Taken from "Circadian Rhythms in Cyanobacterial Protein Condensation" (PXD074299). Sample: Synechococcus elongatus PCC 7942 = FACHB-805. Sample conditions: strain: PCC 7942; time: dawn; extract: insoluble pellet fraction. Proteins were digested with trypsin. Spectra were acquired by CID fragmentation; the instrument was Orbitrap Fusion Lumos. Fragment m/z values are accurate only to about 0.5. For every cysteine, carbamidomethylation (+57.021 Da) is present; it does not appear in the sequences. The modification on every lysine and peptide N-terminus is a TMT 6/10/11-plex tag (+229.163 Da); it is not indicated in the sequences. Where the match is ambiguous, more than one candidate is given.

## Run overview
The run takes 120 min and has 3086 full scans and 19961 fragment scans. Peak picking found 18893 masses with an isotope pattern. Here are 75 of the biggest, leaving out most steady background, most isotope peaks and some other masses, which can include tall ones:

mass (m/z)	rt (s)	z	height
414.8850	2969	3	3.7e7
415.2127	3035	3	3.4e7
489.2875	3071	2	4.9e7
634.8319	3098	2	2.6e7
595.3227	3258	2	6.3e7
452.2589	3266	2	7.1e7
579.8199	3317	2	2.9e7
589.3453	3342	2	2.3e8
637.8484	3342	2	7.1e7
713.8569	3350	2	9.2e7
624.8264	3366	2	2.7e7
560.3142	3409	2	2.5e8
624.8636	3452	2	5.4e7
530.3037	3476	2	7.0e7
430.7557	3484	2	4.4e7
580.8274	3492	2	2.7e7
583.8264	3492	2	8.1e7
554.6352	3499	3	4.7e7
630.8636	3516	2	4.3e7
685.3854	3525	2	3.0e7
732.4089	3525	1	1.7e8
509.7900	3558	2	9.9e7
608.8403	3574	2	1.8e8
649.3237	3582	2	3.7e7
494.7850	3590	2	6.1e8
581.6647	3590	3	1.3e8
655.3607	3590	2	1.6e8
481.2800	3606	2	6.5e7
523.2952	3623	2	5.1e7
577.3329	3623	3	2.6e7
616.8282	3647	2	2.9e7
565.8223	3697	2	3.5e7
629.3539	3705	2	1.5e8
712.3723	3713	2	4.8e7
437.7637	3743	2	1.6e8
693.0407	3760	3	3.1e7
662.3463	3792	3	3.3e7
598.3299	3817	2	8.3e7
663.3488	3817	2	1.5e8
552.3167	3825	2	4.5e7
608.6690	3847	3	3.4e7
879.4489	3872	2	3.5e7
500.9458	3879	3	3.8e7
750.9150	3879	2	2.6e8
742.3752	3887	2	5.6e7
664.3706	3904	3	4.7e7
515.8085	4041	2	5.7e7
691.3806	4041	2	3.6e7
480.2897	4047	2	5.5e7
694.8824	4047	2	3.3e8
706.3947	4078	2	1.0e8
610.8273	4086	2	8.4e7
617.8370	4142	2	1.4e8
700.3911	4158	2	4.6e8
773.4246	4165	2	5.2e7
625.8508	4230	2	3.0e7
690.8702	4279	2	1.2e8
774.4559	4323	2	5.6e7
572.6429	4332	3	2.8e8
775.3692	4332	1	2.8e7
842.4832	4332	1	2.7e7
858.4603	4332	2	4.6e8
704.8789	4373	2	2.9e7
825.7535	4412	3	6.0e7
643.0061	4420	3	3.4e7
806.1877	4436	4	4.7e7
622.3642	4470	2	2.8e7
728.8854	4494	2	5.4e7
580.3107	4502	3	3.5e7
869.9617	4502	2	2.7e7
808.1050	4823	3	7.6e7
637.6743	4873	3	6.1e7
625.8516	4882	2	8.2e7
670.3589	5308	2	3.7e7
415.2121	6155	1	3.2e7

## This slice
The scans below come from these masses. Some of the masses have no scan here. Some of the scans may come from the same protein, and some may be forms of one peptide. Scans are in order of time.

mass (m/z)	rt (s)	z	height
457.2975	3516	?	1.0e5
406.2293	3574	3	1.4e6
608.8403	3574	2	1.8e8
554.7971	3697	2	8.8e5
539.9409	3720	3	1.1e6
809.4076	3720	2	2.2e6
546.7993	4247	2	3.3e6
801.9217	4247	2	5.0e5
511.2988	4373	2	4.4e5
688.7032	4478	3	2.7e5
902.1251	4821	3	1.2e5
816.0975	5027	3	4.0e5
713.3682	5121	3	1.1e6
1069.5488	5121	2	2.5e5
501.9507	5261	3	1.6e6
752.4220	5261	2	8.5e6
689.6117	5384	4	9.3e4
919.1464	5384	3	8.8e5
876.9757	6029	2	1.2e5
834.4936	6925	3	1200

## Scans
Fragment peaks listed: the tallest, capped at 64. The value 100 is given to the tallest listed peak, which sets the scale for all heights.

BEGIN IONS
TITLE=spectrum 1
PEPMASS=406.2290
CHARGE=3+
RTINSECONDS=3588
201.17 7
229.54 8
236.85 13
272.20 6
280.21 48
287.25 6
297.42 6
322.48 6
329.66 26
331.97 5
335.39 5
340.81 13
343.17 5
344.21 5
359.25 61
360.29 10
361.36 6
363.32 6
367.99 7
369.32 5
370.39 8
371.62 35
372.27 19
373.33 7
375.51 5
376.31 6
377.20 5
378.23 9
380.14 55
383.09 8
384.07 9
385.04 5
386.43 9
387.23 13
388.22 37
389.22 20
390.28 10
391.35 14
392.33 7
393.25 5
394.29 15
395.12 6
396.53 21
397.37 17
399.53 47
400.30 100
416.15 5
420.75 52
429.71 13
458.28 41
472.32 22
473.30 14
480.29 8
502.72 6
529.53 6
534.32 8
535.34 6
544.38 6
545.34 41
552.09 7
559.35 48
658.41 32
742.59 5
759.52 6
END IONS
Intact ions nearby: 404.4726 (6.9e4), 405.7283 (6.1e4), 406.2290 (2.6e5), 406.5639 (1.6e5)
Explained peaks:
272.20,y2+
359.25,y3+
458.28,y4+
229.54,y4++
559.35,y5+
280.21,y5++
545.34,b3+
658.41,b4+
329.66,b4++
759.52,b5+
380.14,b5++
429.71,b6++
420.75,b6-H2O++
388.22,a2+
400.30,parent-H2O+++
360.29,y3+ M+1
Candidates, best first:
  ADEITVSPR (confidence 99%)
Source protein: Photosystem I reaction center subunit III (psaF, P31083)

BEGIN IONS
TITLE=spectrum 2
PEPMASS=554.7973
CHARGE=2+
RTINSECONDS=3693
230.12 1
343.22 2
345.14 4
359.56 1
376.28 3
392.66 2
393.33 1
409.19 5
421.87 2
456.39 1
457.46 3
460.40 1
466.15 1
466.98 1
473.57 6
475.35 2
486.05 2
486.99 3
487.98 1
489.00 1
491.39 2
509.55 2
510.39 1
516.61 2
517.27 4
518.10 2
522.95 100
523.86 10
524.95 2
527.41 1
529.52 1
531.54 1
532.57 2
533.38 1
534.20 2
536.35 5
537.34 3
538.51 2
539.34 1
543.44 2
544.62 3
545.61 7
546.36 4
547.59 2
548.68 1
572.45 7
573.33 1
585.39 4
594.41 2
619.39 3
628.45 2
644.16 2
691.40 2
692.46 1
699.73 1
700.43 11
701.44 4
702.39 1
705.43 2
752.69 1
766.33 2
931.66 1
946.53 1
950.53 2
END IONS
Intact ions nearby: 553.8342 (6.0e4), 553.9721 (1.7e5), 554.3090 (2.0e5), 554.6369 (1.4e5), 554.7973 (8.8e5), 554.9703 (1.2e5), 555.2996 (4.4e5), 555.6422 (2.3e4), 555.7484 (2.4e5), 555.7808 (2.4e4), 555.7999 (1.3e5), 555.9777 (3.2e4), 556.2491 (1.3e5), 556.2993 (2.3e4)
Explained peaks:
409.19,y3+
766.33,y6+
585.39,b3+
700.43,b4+
701.44,b4+ M+1
Candidates, best first:
  LLEDM[+15.9949]SR (confidence 90%)
Source protein: Fimbrial assembly protein PilC-like (Synpcc7942_2069, Q31LH0)

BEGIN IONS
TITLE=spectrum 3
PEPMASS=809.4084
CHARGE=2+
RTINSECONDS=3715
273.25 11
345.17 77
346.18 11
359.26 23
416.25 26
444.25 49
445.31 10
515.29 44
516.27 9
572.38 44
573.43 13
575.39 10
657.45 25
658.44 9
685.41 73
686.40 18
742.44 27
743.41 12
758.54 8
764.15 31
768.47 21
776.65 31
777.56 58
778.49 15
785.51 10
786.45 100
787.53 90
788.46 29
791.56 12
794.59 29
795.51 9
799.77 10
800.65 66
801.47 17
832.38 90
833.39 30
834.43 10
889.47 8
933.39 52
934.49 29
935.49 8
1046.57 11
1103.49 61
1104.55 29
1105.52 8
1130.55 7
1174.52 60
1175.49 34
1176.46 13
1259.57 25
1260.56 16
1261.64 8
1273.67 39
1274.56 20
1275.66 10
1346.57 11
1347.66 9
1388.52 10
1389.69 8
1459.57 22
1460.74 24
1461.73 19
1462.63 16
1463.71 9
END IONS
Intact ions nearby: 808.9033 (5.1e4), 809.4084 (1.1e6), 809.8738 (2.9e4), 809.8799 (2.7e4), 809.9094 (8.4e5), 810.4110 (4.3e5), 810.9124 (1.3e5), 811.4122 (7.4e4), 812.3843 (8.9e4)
Explained peaks:
359.26,y3+
575.39,y5+
832.38,y7+
933.39,y8+
1046.57,y9+
1103.49,y10+
1174.52,y11+
1273.67,y12+
345.17,b1+
444.25,b2+
515.29,b3+
572.38,b4+
685.41,b5+
786.45,b6+
1130.55,b9+
1259.57,b10+
1346.57,b11+
768.47,b6-H2O+
416.25,a2+
657.45,a5+
800.65,parent-H2O++
445.31,b2+ M+1
516.27,b3+ M+1
573.43,b4+ M+1
686.40,b5+ M+1
833.39,y7+ M+1
934.49,y8+ M+1
1104.55,y10+ M+1
1175.49,y11+ M+1
1260.56,b10+ M+1
1274.56,y12+ M+1
1347.66,b11+ M+1
Candidates, best first:
  DVAGLTPCSESPR (confidence 99%)
Source protein: Photosystem I reaction center subunit III (psaF, P31083)

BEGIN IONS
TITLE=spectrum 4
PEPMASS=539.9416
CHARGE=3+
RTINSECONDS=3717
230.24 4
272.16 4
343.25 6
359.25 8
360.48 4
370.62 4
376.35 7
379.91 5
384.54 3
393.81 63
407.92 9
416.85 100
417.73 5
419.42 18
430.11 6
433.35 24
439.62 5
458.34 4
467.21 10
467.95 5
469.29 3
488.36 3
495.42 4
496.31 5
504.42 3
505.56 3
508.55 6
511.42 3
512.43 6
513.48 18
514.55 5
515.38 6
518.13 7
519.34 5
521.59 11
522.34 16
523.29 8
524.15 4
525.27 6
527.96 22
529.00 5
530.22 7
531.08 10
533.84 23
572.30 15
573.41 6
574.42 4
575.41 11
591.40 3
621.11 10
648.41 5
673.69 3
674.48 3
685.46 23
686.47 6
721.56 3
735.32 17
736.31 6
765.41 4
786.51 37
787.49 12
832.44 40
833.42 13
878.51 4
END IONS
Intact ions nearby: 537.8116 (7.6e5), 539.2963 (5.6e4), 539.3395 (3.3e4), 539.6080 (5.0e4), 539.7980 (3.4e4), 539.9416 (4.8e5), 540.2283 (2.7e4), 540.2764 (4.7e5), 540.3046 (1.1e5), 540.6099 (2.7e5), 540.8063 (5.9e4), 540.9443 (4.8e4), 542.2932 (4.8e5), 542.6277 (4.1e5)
The same neutral mass as scan 3, at another charge and at about the same time. The peaks in common include scan 3's b3+, b4+, b5+, b6+, y3+, y5+ and y7+.
Explained peaks:
272.16,y2+
359.25,y3+
488.36,y4+
575.41,y5+
735.32,y6+
832.44,y7+
416.85,y7++
467.21,y8++
515.38,b3+
572.30,b4+
685.46,b5+
786.51,b6+
393.81,b6++
522.34,b8++
407.92,y7-H2O++
433.35,b7-H2O++
513.48,b8-H2O++
573.41,b4+ M+1
686.47,b5+ M+1
736.31,y6+ M+1
787.49,b6+ M+1
833.42,y7+ M+1
Candidates, best first:
  DVAGLTPCSESPR (confidence 99%)
Source protein: Photosystem I reaction center subunit III (psaF, P31083)

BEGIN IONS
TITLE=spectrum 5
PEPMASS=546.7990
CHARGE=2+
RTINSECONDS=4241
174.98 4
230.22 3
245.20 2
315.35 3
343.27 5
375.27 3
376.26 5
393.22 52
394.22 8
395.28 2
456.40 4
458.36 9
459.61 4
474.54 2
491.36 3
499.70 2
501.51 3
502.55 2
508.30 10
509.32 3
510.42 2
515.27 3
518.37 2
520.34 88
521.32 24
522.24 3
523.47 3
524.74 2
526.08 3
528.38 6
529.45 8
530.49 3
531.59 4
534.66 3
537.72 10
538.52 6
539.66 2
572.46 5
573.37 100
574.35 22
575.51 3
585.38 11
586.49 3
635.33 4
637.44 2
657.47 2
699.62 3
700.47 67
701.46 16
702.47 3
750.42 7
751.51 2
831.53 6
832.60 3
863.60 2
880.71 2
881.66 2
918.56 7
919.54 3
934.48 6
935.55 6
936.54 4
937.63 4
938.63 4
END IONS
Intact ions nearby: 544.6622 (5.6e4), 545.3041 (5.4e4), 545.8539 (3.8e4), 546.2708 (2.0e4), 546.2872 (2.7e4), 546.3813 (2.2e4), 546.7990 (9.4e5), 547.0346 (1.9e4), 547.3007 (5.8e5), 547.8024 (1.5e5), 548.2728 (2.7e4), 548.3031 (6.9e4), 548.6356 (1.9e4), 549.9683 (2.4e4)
Against scan 2, the neutral mass is about 16.00 Da lighter. The peaks in common include that scan's b3+ and b4+. Moved by the same mass: that scan's y3+ to 393.22, y6+ to 750.42.
Explained peaks:
393.22,y3+
508.30,y4+
750.42,y6+
343.27,b1+
456.40,b2+
585.38,b3+
700.47,b4+
831.53,b5+
918.56,b6+
245.20,y2-NH3+
375.27,y3-H2O+
315.35,a1+
537.72,parent-H2O++
394.22,y3+ M+1
509.32,y4+ M+1
586.49,b3+ M+1
701.46,b4+ M+1
751.51,y6+ M+1
832.60,b5+ M+1
919.54,b6+ M+1
Candidates, best first:
  LLEDMSR (confidence 99%)
Source protein: Fimbrial assembly protein PilC-like (Synpcc7942_2069, Q31LH0)

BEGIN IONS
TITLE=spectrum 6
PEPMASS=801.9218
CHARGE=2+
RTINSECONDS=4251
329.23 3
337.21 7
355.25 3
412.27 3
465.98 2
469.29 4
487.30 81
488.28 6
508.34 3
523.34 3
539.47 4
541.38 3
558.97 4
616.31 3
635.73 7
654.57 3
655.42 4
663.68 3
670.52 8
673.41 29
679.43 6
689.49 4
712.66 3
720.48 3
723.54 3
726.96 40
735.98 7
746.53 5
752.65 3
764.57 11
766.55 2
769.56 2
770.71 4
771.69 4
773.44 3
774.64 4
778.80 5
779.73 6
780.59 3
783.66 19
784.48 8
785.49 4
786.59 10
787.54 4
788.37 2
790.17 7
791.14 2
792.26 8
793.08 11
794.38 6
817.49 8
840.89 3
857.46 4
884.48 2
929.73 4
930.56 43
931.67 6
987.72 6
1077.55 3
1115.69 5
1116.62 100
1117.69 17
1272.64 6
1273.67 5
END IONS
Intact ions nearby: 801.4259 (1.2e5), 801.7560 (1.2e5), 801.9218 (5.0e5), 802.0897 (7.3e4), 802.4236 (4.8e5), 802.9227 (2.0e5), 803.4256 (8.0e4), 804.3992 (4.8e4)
Explained peaks:
487.30,y6+
616.31,y7+
673.41,y8+
786.59,y9+
857.46,y10+
746.53,b5+
817.49,b6+
930.56,b7+
987.72,b8+
1116.62,b9+
469.29,y6-H2O+
655.42,y8-H2O+
793.08,parent-H2O++
488.28,y6+ M+1
787.54,y9+ M+1
931.67,b7+ M+1
1117.69,b9+ M+1
Candidates, best first:
  AM[+15.9949]LGQAIGEPGSLGG (confidence 90%)
Source protein: DUF751 family protein (Synpcc7942_0356, Q31RD1)

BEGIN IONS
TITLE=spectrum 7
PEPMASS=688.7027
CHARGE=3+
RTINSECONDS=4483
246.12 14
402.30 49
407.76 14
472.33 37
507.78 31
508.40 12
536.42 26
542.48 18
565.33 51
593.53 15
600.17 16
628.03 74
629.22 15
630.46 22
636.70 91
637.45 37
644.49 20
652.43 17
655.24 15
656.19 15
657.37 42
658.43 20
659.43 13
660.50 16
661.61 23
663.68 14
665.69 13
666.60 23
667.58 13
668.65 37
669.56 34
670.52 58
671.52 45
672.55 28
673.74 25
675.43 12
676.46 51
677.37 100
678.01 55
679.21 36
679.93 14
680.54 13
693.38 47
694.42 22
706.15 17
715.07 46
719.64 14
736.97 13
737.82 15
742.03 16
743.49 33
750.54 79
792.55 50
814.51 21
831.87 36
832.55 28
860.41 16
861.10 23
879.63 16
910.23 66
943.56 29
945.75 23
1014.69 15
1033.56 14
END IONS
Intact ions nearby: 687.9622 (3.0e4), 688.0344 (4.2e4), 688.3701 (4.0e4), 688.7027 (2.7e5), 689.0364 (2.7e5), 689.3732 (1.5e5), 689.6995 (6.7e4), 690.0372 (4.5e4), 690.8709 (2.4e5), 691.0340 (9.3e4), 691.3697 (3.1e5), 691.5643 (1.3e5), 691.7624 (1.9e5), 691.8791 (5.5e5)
Explained peaks:
246.12,y2+
402.30,y4+
565.33,y5+
693.38,y7+
792.55,y8+
879.63,y9+
661.61,y14++
630.46,b4+
743.49,b5+
814.51,b6+
943.56,b7+
1014.69,b8+
536.42,b9++
593.53,b10++
636.70,b11++
715.07,b13++
750.54,b14++
831.87,b15++
860.41,b16++
910.23,b17++
945.75,b18++
675.43,y7-H2O+
1033.56,y11-NH3+
628.03,b11-H2O++
677.37,b12-H2O++
706.15,b13-H2O++
694.42,y7+ M+1
Candidates, best first:
  TN[+0.9840]ALLAEAGNSVGAYGVAR (confidence 90%)
Source protein: N-acetyl-gamma-glutamyl-phosphate reductase (argC, Q31NA6)

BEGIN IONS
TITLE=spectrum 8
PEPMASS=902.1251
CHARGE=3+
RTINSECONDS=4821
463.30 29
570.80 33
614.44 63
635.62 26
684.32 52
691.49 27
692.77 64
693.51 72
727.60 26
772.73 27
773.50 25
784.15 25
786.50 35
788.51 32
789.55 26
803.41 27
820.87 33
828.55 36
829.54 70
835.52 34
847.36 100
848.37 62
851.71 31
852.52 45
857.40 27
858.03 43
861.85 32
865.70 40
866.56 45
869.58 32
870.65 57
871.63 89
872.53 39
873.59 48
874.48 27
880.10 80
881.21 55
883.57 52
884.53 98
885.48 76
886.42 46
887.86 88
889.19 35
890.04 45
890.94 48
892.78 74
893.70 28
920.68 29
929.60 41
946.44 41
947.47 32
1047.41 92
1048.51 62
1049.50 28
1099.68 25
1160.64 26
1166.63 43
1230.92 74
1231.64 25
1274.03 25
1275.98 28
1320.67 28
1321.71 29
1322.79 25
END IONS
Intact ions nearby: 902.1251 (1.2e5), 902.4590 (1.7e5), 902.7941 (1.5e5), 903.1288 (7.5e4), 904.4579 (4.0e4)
Explained peaks:
684.32,y5+
847.36,y6+
946.44,y7+
1047.41,y8+
1160.64,y9+
1320.67,y10+
614.44,b3+
570.80,b8++
635.62,b9++
692.77,b10++
772.73,b11++
829.54,b12++
880.10,b13++
929.60,b14++
920.68,b14-H2O++ or b6-H2O+
848.37,y6+ M+1
1048.51,y8+ M+1
1321.71,y10+ M+1
Candidates, best first:
  LRDPNLTTEDCLTVYQAFYR (confidence 99%)
Source protein: N-acetyl-gamma-glutamyl-phosphate reductase (argC, Q31NA6)

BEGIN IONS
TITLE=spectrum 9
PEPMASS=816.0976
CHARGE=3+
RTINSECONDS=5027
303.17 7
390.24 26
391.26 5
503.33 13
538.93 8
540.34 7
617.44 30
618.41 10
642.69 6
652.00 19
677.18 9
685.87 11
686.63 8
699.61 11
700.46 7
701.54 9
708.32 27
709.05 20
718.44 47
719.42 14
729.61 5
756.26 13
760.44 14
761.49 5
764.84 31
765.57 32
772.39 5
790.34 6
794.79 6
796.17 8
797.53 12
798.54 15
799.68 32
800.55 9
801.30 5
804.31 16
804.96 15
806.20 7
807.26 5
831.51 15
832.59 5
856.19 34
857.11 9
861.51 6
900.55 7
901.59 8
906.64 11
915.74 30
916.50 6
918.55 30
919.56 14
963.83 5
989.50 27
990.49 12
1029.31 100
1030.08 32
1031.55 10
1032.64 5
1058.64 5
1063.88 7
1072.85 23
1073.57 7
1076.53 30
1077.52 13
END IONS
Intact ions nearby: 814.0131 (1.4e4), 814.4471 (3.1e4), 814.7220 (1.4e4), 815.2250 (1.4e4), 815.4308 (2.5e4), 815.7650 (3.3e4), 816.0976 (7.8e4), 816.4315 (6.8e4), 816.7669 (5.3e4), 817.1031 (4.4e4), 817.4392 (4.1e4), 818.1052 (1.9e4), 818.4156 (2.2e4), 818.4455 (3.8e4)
Explained peaks:
303.17,y2+
390.24,y3+
503.33,y4+
617.44,y5+
718.44,y6+
831.51,y7+
918.55,y8+
1031.55,y9+
685.87,y12++
729.61,y13++
760.44,b4+
861.51,b5+
989.50,b6+
1076.53,b7+
652.00,b9++
708.32,b10++
764.84,b11++
915.74,b14++
1029.31,b16++
1072.85,b17++
900.55,y8-H2O+
1058.64,b7-H2O+
699.61,b10-H2O++
799.68,b12-H2O++
856.19,b13-H2O++
906.64,b14-H2O++
391.26,y3+ M+1
618.41,y5+ M+1
719.42,y6+ M+1
761.49,b4+ M+1
832.59,y7+ M+1
919.56,y8+ M+1
990.49,b6+ M+1
1032.64,y9+ M+1
1077.52,b7+ M+1
Candidates, best first:
  WNTETQSPELLSLTNLSQR (confidence 99%)
Source protein: DnaK protein-like (Synpcc7942_0111, Q31S26)

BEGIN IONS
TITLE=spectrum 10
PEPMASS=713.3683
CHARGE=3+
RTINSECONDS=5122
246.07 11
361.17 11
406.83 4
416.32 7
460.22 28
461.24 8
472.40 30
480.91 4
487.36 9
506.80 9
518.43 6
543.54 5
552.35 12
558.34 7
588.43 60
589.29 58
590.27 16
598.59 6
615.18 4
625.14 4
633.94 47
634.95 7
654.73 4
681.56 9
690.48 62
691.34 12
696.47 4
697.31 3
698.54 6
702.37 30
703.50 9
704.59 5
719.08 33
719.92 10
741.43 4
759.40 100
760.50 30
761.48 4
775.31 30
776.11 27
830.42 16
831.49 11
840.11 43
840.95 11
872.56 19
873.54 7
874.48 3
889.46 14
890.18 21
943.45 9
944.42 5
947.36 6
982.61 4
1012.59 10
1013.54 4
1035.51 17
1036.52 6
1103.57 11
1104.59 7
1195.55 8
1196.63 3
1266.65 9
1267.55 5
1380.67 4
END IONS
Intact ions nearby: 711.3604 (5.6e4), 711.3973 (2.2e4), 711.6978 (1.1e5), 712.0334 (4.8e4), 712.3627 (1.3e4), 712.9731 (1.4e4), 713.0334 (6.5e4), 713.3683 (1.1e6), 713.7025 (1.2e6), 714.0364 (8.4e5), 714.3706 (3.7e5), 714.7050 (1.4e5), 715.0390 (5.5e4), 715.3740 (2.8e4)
Explained peaks:
246.07,y2+
361.17,y3+
460.22,y4+
589.29,y5+
702.37,y6+
759.40,y7+
872.56,y8+
1035.51,y9+
518.43,y9++
1195.55,y10+
654.73,y11++
416.32,b1+
487.36,b2+
558.34,b3+
830.42,b6+
943.45,b7+
472.40,b7++
1103.57,b8+
552.35,b8++
1266.65,b9+
633.94,b9++
690.48,b10++
719.08,b11++
775.31,b12++
840.11,b13++
889.46,b14++
982.61,b16++
741.43,y7-H2O+
681.56,b10-H2O++
461.24,y4+ M+1
590.27,y5+ M+1
703.50,y6+ M+1
760.50,y7+ M+1
831.49,b6+ M+1
873.54,y8+ M+1
944.42,b7+ M+1
1036.52,y9+ M+1
1104.59,b8+ M+1
1196.63,y10+ M+1
1267.55,b9+ M+1
Candidates, best first:
  WAAGTNLCYLGLEVDAR (confidence 99%)
Source protein: N-acetyl-gamma-glutamyl-phosphate reductase (argC, Q31NA6)

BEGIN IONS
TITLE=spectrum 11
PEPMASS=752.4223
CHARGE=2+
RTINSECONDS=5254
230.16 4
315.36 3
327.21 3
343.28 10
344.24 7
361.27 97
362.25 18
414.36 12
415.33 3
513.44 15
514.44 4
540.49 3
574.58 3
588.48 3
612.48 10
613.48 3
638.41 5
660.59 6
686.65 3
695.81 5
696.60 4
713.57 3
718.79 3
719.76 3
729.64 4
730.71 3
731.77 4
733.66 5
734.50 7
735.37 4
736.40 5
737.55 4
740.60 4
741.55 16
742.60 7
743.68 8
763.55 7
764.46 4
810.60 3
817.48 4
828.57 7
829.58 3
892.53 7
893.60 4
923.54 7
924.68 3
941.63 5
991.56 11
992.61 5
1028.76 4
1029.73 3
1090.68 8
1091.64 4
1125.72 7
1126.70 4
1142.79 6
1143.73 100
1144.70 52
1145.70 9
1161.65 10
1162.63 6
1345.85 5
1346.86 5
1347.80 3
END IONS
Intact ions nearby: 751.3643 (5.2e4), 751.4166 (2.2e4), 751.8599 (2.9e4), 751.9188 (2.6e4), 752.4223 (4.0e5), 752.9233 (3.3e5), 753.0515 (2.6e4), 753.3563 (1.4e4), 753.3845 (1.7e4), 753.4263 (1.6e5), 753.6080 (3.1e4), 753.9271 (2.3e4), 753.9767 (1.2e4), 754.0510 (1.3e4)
Explained peaks:
361.27,y2+
763.55,y6+
892.53,y7+
991.56,y8+
1090.68,y9+
1161.65,y10+
343.28,b1+
414.36,b2+
513.44,b3+
612.48,b4+
741.55,b5+
828.57,b6+
941.63,b7+
1028.76,b8+
1143.73,b9+
810.60,b6-H2O+
1125.72,b9-H2O+
315.36,a1+
713.57,a5+
743.68,parent-H2O++
362.25,y2+ M+1
415.33,b2+ M+1
514.44,b3+ M+1
613.48,b4+ M+1
742.60,b5+ M+1
764.46,y6+ M+1
829.58,b6+ M+1
893.60,y7+ M+1
992.61,y8+ M+1
1029.73,b8+ M+1
1091.64,y9+ M+1
1126.70,b9-H2O+ M+1
1144.70,b9+ M+1
1162.63,y10+ M+1
Candidates, best first:
  LAVVESLSDWR (confidence 99%)
Source protein: Uncharacterized protein mut3D (mut3D, O05160)

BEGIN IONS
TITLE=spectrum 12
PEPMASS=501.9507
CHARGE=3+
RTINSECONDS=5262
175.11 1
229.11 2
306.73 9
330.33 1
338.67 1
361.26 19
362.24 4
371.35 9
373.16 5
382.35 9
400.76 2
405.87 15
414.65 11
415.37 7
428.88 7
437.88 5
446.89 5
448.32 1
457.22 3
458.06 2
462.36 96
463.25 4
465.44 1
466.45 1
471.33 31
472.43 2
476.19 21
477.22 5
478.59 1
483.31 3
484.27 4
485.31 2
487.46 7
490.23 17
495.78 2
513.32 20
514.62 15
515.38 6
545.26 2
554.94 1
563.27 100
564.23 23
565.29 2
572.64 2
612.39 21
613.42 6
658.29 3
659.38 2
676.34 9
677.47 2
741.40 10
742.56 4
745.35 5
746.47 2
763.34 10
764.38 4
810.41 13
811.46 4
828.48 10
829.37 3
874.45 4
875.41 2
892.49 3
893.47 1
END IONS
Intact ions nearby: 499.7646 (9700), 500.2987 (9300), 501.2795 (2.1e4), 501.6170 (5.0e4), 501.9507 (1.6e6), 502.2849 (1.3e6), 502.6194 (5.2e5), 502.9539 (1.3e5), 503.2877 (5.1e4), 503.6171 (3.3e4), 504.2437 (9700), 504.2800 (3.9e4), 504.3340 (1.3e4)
The same neutral mass as scan 11, in a different charge state and at about the same time. The peaks in common include scan 11's b3+, b4+, b5+, b6+, y2+, y6+ and y7+.
Explained peaks:
361.26,y2+
476.19,y3+
563.27,y4+
676.34,y5+
763.34,y6+
382.35,y6++
892.49,y7+
446.89,y7++
513.32,b3+
612.39,b4+
306.73,b4++
741.40,b5+
371.35,b5++
828.48,b6+
414.65,b6++
471.33,b7++
514.62,b8++
658.29,y5-H2O+
745.35,y6-H2O+
373.16,y6-H2O++
810.41,b6-H2O+
405.87,b6-H2O++
462.36,b7-H2O++
477.22,y3+ M+1
564.23,y4+ M+1
613.42,b4+ M+1
677.47,y5+ M+1
742.56,b5+ M+1
746.47,y6-H2O+ M+1
764.38,y6+ M+1
811.46,b6-H2O+ M+1
829.37,b6+ M+1
893.47,y7+ M+1
Candidates, best first:
  LAVVESLSDWR (confidence 99%)
Source protein: Uncharacterized protein mut3D (mut3D, O05160)

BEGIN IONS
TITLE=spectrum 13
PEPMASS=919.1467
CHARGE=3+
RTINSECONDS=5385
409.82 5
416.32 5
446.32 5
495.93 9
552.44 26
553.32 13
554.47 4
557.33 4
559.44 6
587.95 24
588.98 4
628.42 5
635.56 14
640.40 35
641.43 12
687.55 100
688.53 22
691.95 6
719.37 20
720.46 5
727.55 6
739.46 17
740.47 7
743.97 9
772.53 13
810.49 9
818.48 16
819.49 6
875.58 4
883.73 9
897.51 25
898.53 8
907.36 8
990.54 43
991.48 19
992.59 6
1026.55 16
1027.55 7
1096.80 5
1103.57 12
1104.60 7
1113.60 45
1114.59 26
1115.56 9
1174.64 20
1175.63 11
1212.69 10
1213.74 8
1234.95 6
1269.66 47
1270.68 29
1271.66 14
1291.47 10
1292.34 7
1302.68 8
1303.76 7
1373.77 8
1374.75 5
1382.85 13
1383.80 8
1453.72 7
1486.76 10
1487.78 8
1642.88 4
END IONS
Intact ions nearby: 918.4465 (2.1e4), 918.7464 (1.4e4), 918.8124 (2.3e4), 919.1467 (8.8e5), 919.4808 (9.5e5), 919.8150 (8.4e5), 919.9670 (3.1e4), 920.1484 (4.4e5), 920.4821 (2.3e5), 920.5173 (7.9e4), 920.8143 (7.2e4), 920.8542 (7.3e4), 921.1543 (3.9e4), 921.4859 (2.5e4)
Explained peaks:
416.32,y3+
553.32,y4+
640.40,y5+
739.46,y6+
810.49,y7+
897.51,y8+
1026.55,y9+
1113.60,y10+
557.33,y10++
1212.69,y11+
1269.66,y12+
635.56,y12++
1382.85,y13+
691.95,y13++
1453.72,y14+
727.55,y14++
883.73,y17++
446.32,b2+
559.44,b3+
719.37,b4+
818.48,b5+
409.82,b5++
875.58,b6+
990.54,b7+
495.93,b7++
1103.57,b8+
552.44,b8++
1174.64,b9+
587.95,b9++
1302.68,b10+
1373.77,b11+
687.55,b11++
1486.76,b12+
743.97,b12++
772.53,b13++
1642.88,b14+
1234.95,b22++
1291.47,b23++
554.47,y4+ M+1
641.43,y5+ M+1
720.46,b4+ M+1
740.47,y6+ M+1
819.49,b5+ M+1
898.53,y8+ M+1
991.48,b7+ M+1
1027.55,y9+ M+1
1104.60,b8+ M+1
1114.59,y10+ M+1
1175.63,b9+ M+1
1213.74,y11+ M+1
1270.68,y12+ M+1
1303.76,b10+ M+1
1374.75,b11+ M+1
1383.80,y13+ M+1
1487.78,b12+ M+1
Candidates, best first:
  SELCVGDLAQAIGVSESAVSHQLR (confidence 99%)
Source protein: Transcriptional repressor SmtB (smtB, P30340)

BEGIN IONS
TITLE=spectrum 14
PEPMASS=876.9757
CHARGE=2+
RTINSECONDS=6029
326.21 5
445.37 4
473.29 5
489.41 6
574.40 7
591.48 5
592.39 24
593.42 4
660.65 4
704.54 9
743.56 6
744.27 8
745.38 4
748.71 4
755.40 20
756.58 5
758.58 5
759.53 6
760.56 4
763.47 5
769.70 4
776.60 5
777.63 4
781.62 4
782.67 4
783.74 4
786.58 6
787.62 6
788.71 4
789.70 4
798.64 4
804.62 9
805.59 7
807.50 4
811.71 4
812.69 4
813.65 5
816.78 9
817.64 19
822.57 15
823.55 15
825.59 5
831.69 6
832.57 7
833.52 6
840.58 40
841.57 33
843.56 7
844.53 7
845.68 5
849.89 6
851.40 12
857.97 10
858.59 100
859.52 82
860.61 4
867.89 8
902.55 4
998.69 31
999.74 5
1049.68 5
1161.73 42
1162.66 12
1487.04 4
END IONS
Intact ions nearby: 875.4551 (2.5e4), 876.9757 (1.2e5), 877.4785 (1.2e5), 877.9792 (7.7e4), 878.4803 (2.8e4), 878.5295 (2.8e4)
Explained peaks:
592.39,y5+
755.40,y6+
902.55,y7+
1049.68,y8+
1162.66,y9+
591.48,b3+
704.54,b4+
851.40,b5+
998.69,b6+
1161.73,b7+
867.89,parent-H2O++
593.42,y5+ M+1
756.58,y6+ M+1
999.74,b6+ M+1
Candidates, best first:
  YVVLFFYPLDFT (confidence 99%)
Source protein: thioredoxin-dependent peroxiredoxin (tpxA, Q7X4K8)

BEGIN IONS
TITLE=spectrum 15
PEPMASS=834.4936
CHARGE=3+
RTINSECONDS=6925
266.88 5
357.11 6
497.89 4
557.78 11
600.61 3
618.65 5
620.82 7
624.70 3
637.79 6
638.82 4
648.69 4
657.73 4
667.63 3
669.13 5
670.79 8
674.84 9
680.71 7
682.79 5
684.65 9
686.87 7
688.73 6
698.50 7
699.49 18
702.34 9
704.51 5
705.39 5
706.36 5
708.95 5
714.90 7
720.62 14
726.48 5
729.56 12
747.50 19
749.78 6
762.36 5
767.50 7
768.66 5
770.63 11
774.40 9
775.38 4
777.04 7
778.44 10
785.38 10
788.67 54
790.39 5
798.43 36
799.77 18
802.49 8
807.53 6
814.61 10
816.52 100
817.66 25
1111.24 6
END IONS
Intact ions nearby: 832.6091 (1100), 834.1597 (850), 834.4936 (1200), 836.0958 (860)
Explained peaks: none
Candidates, best first: unidentified

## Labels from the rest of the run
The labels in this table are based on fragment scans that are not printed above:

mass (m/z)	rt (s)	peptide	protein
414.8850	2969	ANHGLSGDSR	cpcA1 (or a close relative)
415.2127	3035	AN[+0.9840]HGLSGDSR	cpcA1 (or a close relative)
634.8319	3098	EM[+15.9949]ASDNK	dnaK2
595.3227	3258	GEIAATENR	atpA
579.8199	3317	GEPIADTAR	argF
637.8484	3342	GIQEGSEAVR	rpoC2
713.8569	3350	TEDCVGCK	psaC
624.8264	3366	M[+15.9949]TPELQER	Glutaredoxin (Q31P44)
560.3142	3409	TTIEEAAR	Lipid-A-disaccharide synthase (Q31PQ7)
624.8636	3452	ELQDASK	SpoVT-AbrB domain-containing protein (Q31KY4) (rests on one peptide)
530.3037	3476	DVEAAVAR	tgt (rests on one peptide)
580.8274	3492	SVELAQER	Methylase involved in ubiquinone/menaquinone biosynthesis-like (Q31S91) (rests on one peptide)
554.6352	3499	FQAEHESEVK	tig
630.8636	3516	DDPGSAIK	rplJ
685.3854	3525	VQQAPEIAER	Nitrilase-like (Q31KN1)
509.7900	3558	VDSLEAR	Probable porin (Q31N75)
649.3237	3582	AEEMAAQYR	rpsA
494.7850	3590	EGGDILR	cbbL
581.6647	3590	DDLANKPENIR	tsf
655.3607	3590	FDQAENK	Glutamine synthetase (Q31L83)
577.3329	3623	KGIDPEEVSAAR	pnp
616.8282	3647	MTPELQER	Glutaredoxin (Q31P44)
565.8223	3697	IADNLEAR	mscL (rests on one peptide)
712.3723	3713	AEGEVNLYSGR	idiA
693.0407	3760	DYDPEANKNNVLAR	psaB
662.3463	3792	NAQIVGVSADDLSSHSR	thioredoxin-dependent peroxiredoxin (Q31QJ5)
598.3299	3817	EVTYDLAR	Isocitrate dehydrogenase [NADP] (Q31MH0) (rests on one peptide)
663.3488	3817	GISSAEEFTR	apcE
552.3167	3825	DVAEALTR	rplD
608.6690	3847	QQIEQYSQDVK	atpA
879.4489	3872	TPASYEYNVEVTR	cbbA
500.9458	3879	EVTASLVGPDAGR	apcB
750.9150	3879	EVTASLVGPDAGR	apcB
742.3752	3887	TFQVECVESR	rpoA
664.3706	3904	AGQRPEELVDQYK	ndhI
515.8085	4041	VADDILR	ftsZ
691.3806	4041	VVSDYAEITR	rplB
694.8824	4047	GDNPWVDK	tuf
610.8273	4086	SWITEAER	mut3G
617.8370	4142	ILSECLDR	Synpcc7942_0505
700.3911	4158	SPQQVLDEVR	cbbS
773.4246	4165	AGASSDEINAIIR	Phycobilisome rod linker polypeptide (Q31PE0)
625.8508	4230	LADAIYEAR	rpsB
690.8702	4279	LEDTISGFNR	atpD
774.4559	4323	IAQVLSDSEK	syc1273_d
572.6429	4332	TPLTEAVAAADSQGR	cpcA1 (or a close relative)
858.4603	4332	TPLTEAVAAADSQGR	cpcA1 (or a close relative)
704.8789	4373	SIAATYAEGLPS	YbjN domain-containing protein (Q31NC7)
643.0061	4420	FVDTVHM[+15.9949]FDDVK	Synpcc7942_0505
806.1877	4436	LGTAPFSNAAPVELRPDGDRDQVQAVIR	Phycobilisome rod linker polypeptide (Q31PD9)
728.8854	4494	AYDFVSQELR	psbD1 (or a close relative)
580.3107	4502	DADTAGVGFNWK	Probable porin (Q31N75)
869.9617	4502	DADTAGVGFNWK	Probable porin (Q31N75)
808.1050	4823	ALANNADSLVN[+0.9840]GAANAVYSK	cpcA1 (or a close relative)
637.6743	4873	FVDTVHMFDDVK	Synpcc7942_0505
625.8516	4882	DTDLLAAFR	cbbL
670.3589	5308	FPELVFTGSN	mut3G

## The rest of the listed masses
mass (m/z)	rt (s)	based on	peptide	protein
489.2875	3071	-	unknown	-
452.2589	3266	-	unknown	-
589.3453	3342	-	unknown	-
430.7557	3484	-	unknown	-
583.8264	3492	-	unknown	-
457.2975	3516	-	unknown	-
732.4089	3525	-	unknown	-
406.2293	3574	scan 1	ADEITVSPR	psaF
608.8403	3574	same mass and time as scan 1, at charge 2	ADEITVSPR	psaF
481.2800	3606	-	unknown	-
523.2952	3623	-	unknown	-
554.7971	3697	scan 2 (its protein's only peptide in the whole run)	LLEDM[+15.9949]SR	Fimbrial assembly protein PilC-like (Q31LH0) (rests on one peptide)
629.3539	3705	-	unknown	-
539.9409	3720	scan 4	DVAGLTPCSESPR	psaF
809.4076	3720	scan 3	DVAGLTPCSESPR	psaF
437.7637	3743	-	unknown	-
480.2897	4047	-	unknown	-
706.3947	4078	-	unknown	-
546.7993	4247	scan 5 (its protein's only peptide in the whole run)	LLEDMSR	Fimbrial assembly protein PilC-like (Q31LH0) (rests on one peptide)
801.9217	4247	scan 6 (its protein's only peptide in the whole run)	AM[+15.9949]LGQAIGEPGSLGG	DUF751 family protein (Q31RD1) (rests on one peptide)
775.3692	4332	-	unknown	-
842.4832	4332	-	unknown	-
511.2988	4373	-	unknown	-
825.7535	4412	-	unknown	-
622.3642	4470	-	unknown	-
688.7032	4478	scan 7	TN[+0.9840]ALLAEAGNSVGAYGVAR	argC
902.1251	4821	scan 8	LRDPNLTTEDCLTVYQAFYR	argC
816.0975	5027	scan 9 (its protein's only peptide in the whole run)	WNTETQSPELLSLTNLSQR	DnaK protein-like (Q31S26) (rests on one peptide)
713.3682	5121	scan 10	WAAGTNLCYLGLEVDAR	argC
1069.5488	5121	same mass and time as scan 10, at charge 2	WAAGTNLCYLGLEVDAR	argC
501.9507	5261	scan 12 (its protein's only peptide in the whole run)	LAVVESLSDWR	mut3D (rests on one peptide)
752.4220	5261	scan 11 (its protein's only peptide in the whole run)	LAVVESLSDWR	mut3D (rests on one peptide)
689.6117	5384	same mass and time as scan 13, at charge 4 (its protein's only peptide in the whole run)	SELCVGDLAQAIGVSESAVSHQLR	smtB (rests on one peptide)
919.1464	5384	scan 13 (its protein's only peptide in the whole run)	SELCVGDLAQAIGVSESAVSHQLR	smtB (rests on one peptide)
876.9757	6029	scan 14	YVVLFFYPLDFT	tpxA
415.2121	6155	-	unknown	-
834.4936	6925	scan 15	unknown	-

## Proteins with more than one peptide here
- Scans 1, 3 and 4: 2 peptides of Photosystem I reaction center subunit III (psaF, P31083). These scans cover residues 24-36 and 151-159 of its 159 residues.
- Scans 7, 8 and 10: 3 peptides of N-acetyl-gamma-glutamyl-phosphate reductase (argC, Q31NA6). These scans cover residues 195-213, 255-274 and 292-308 of its 352 residues.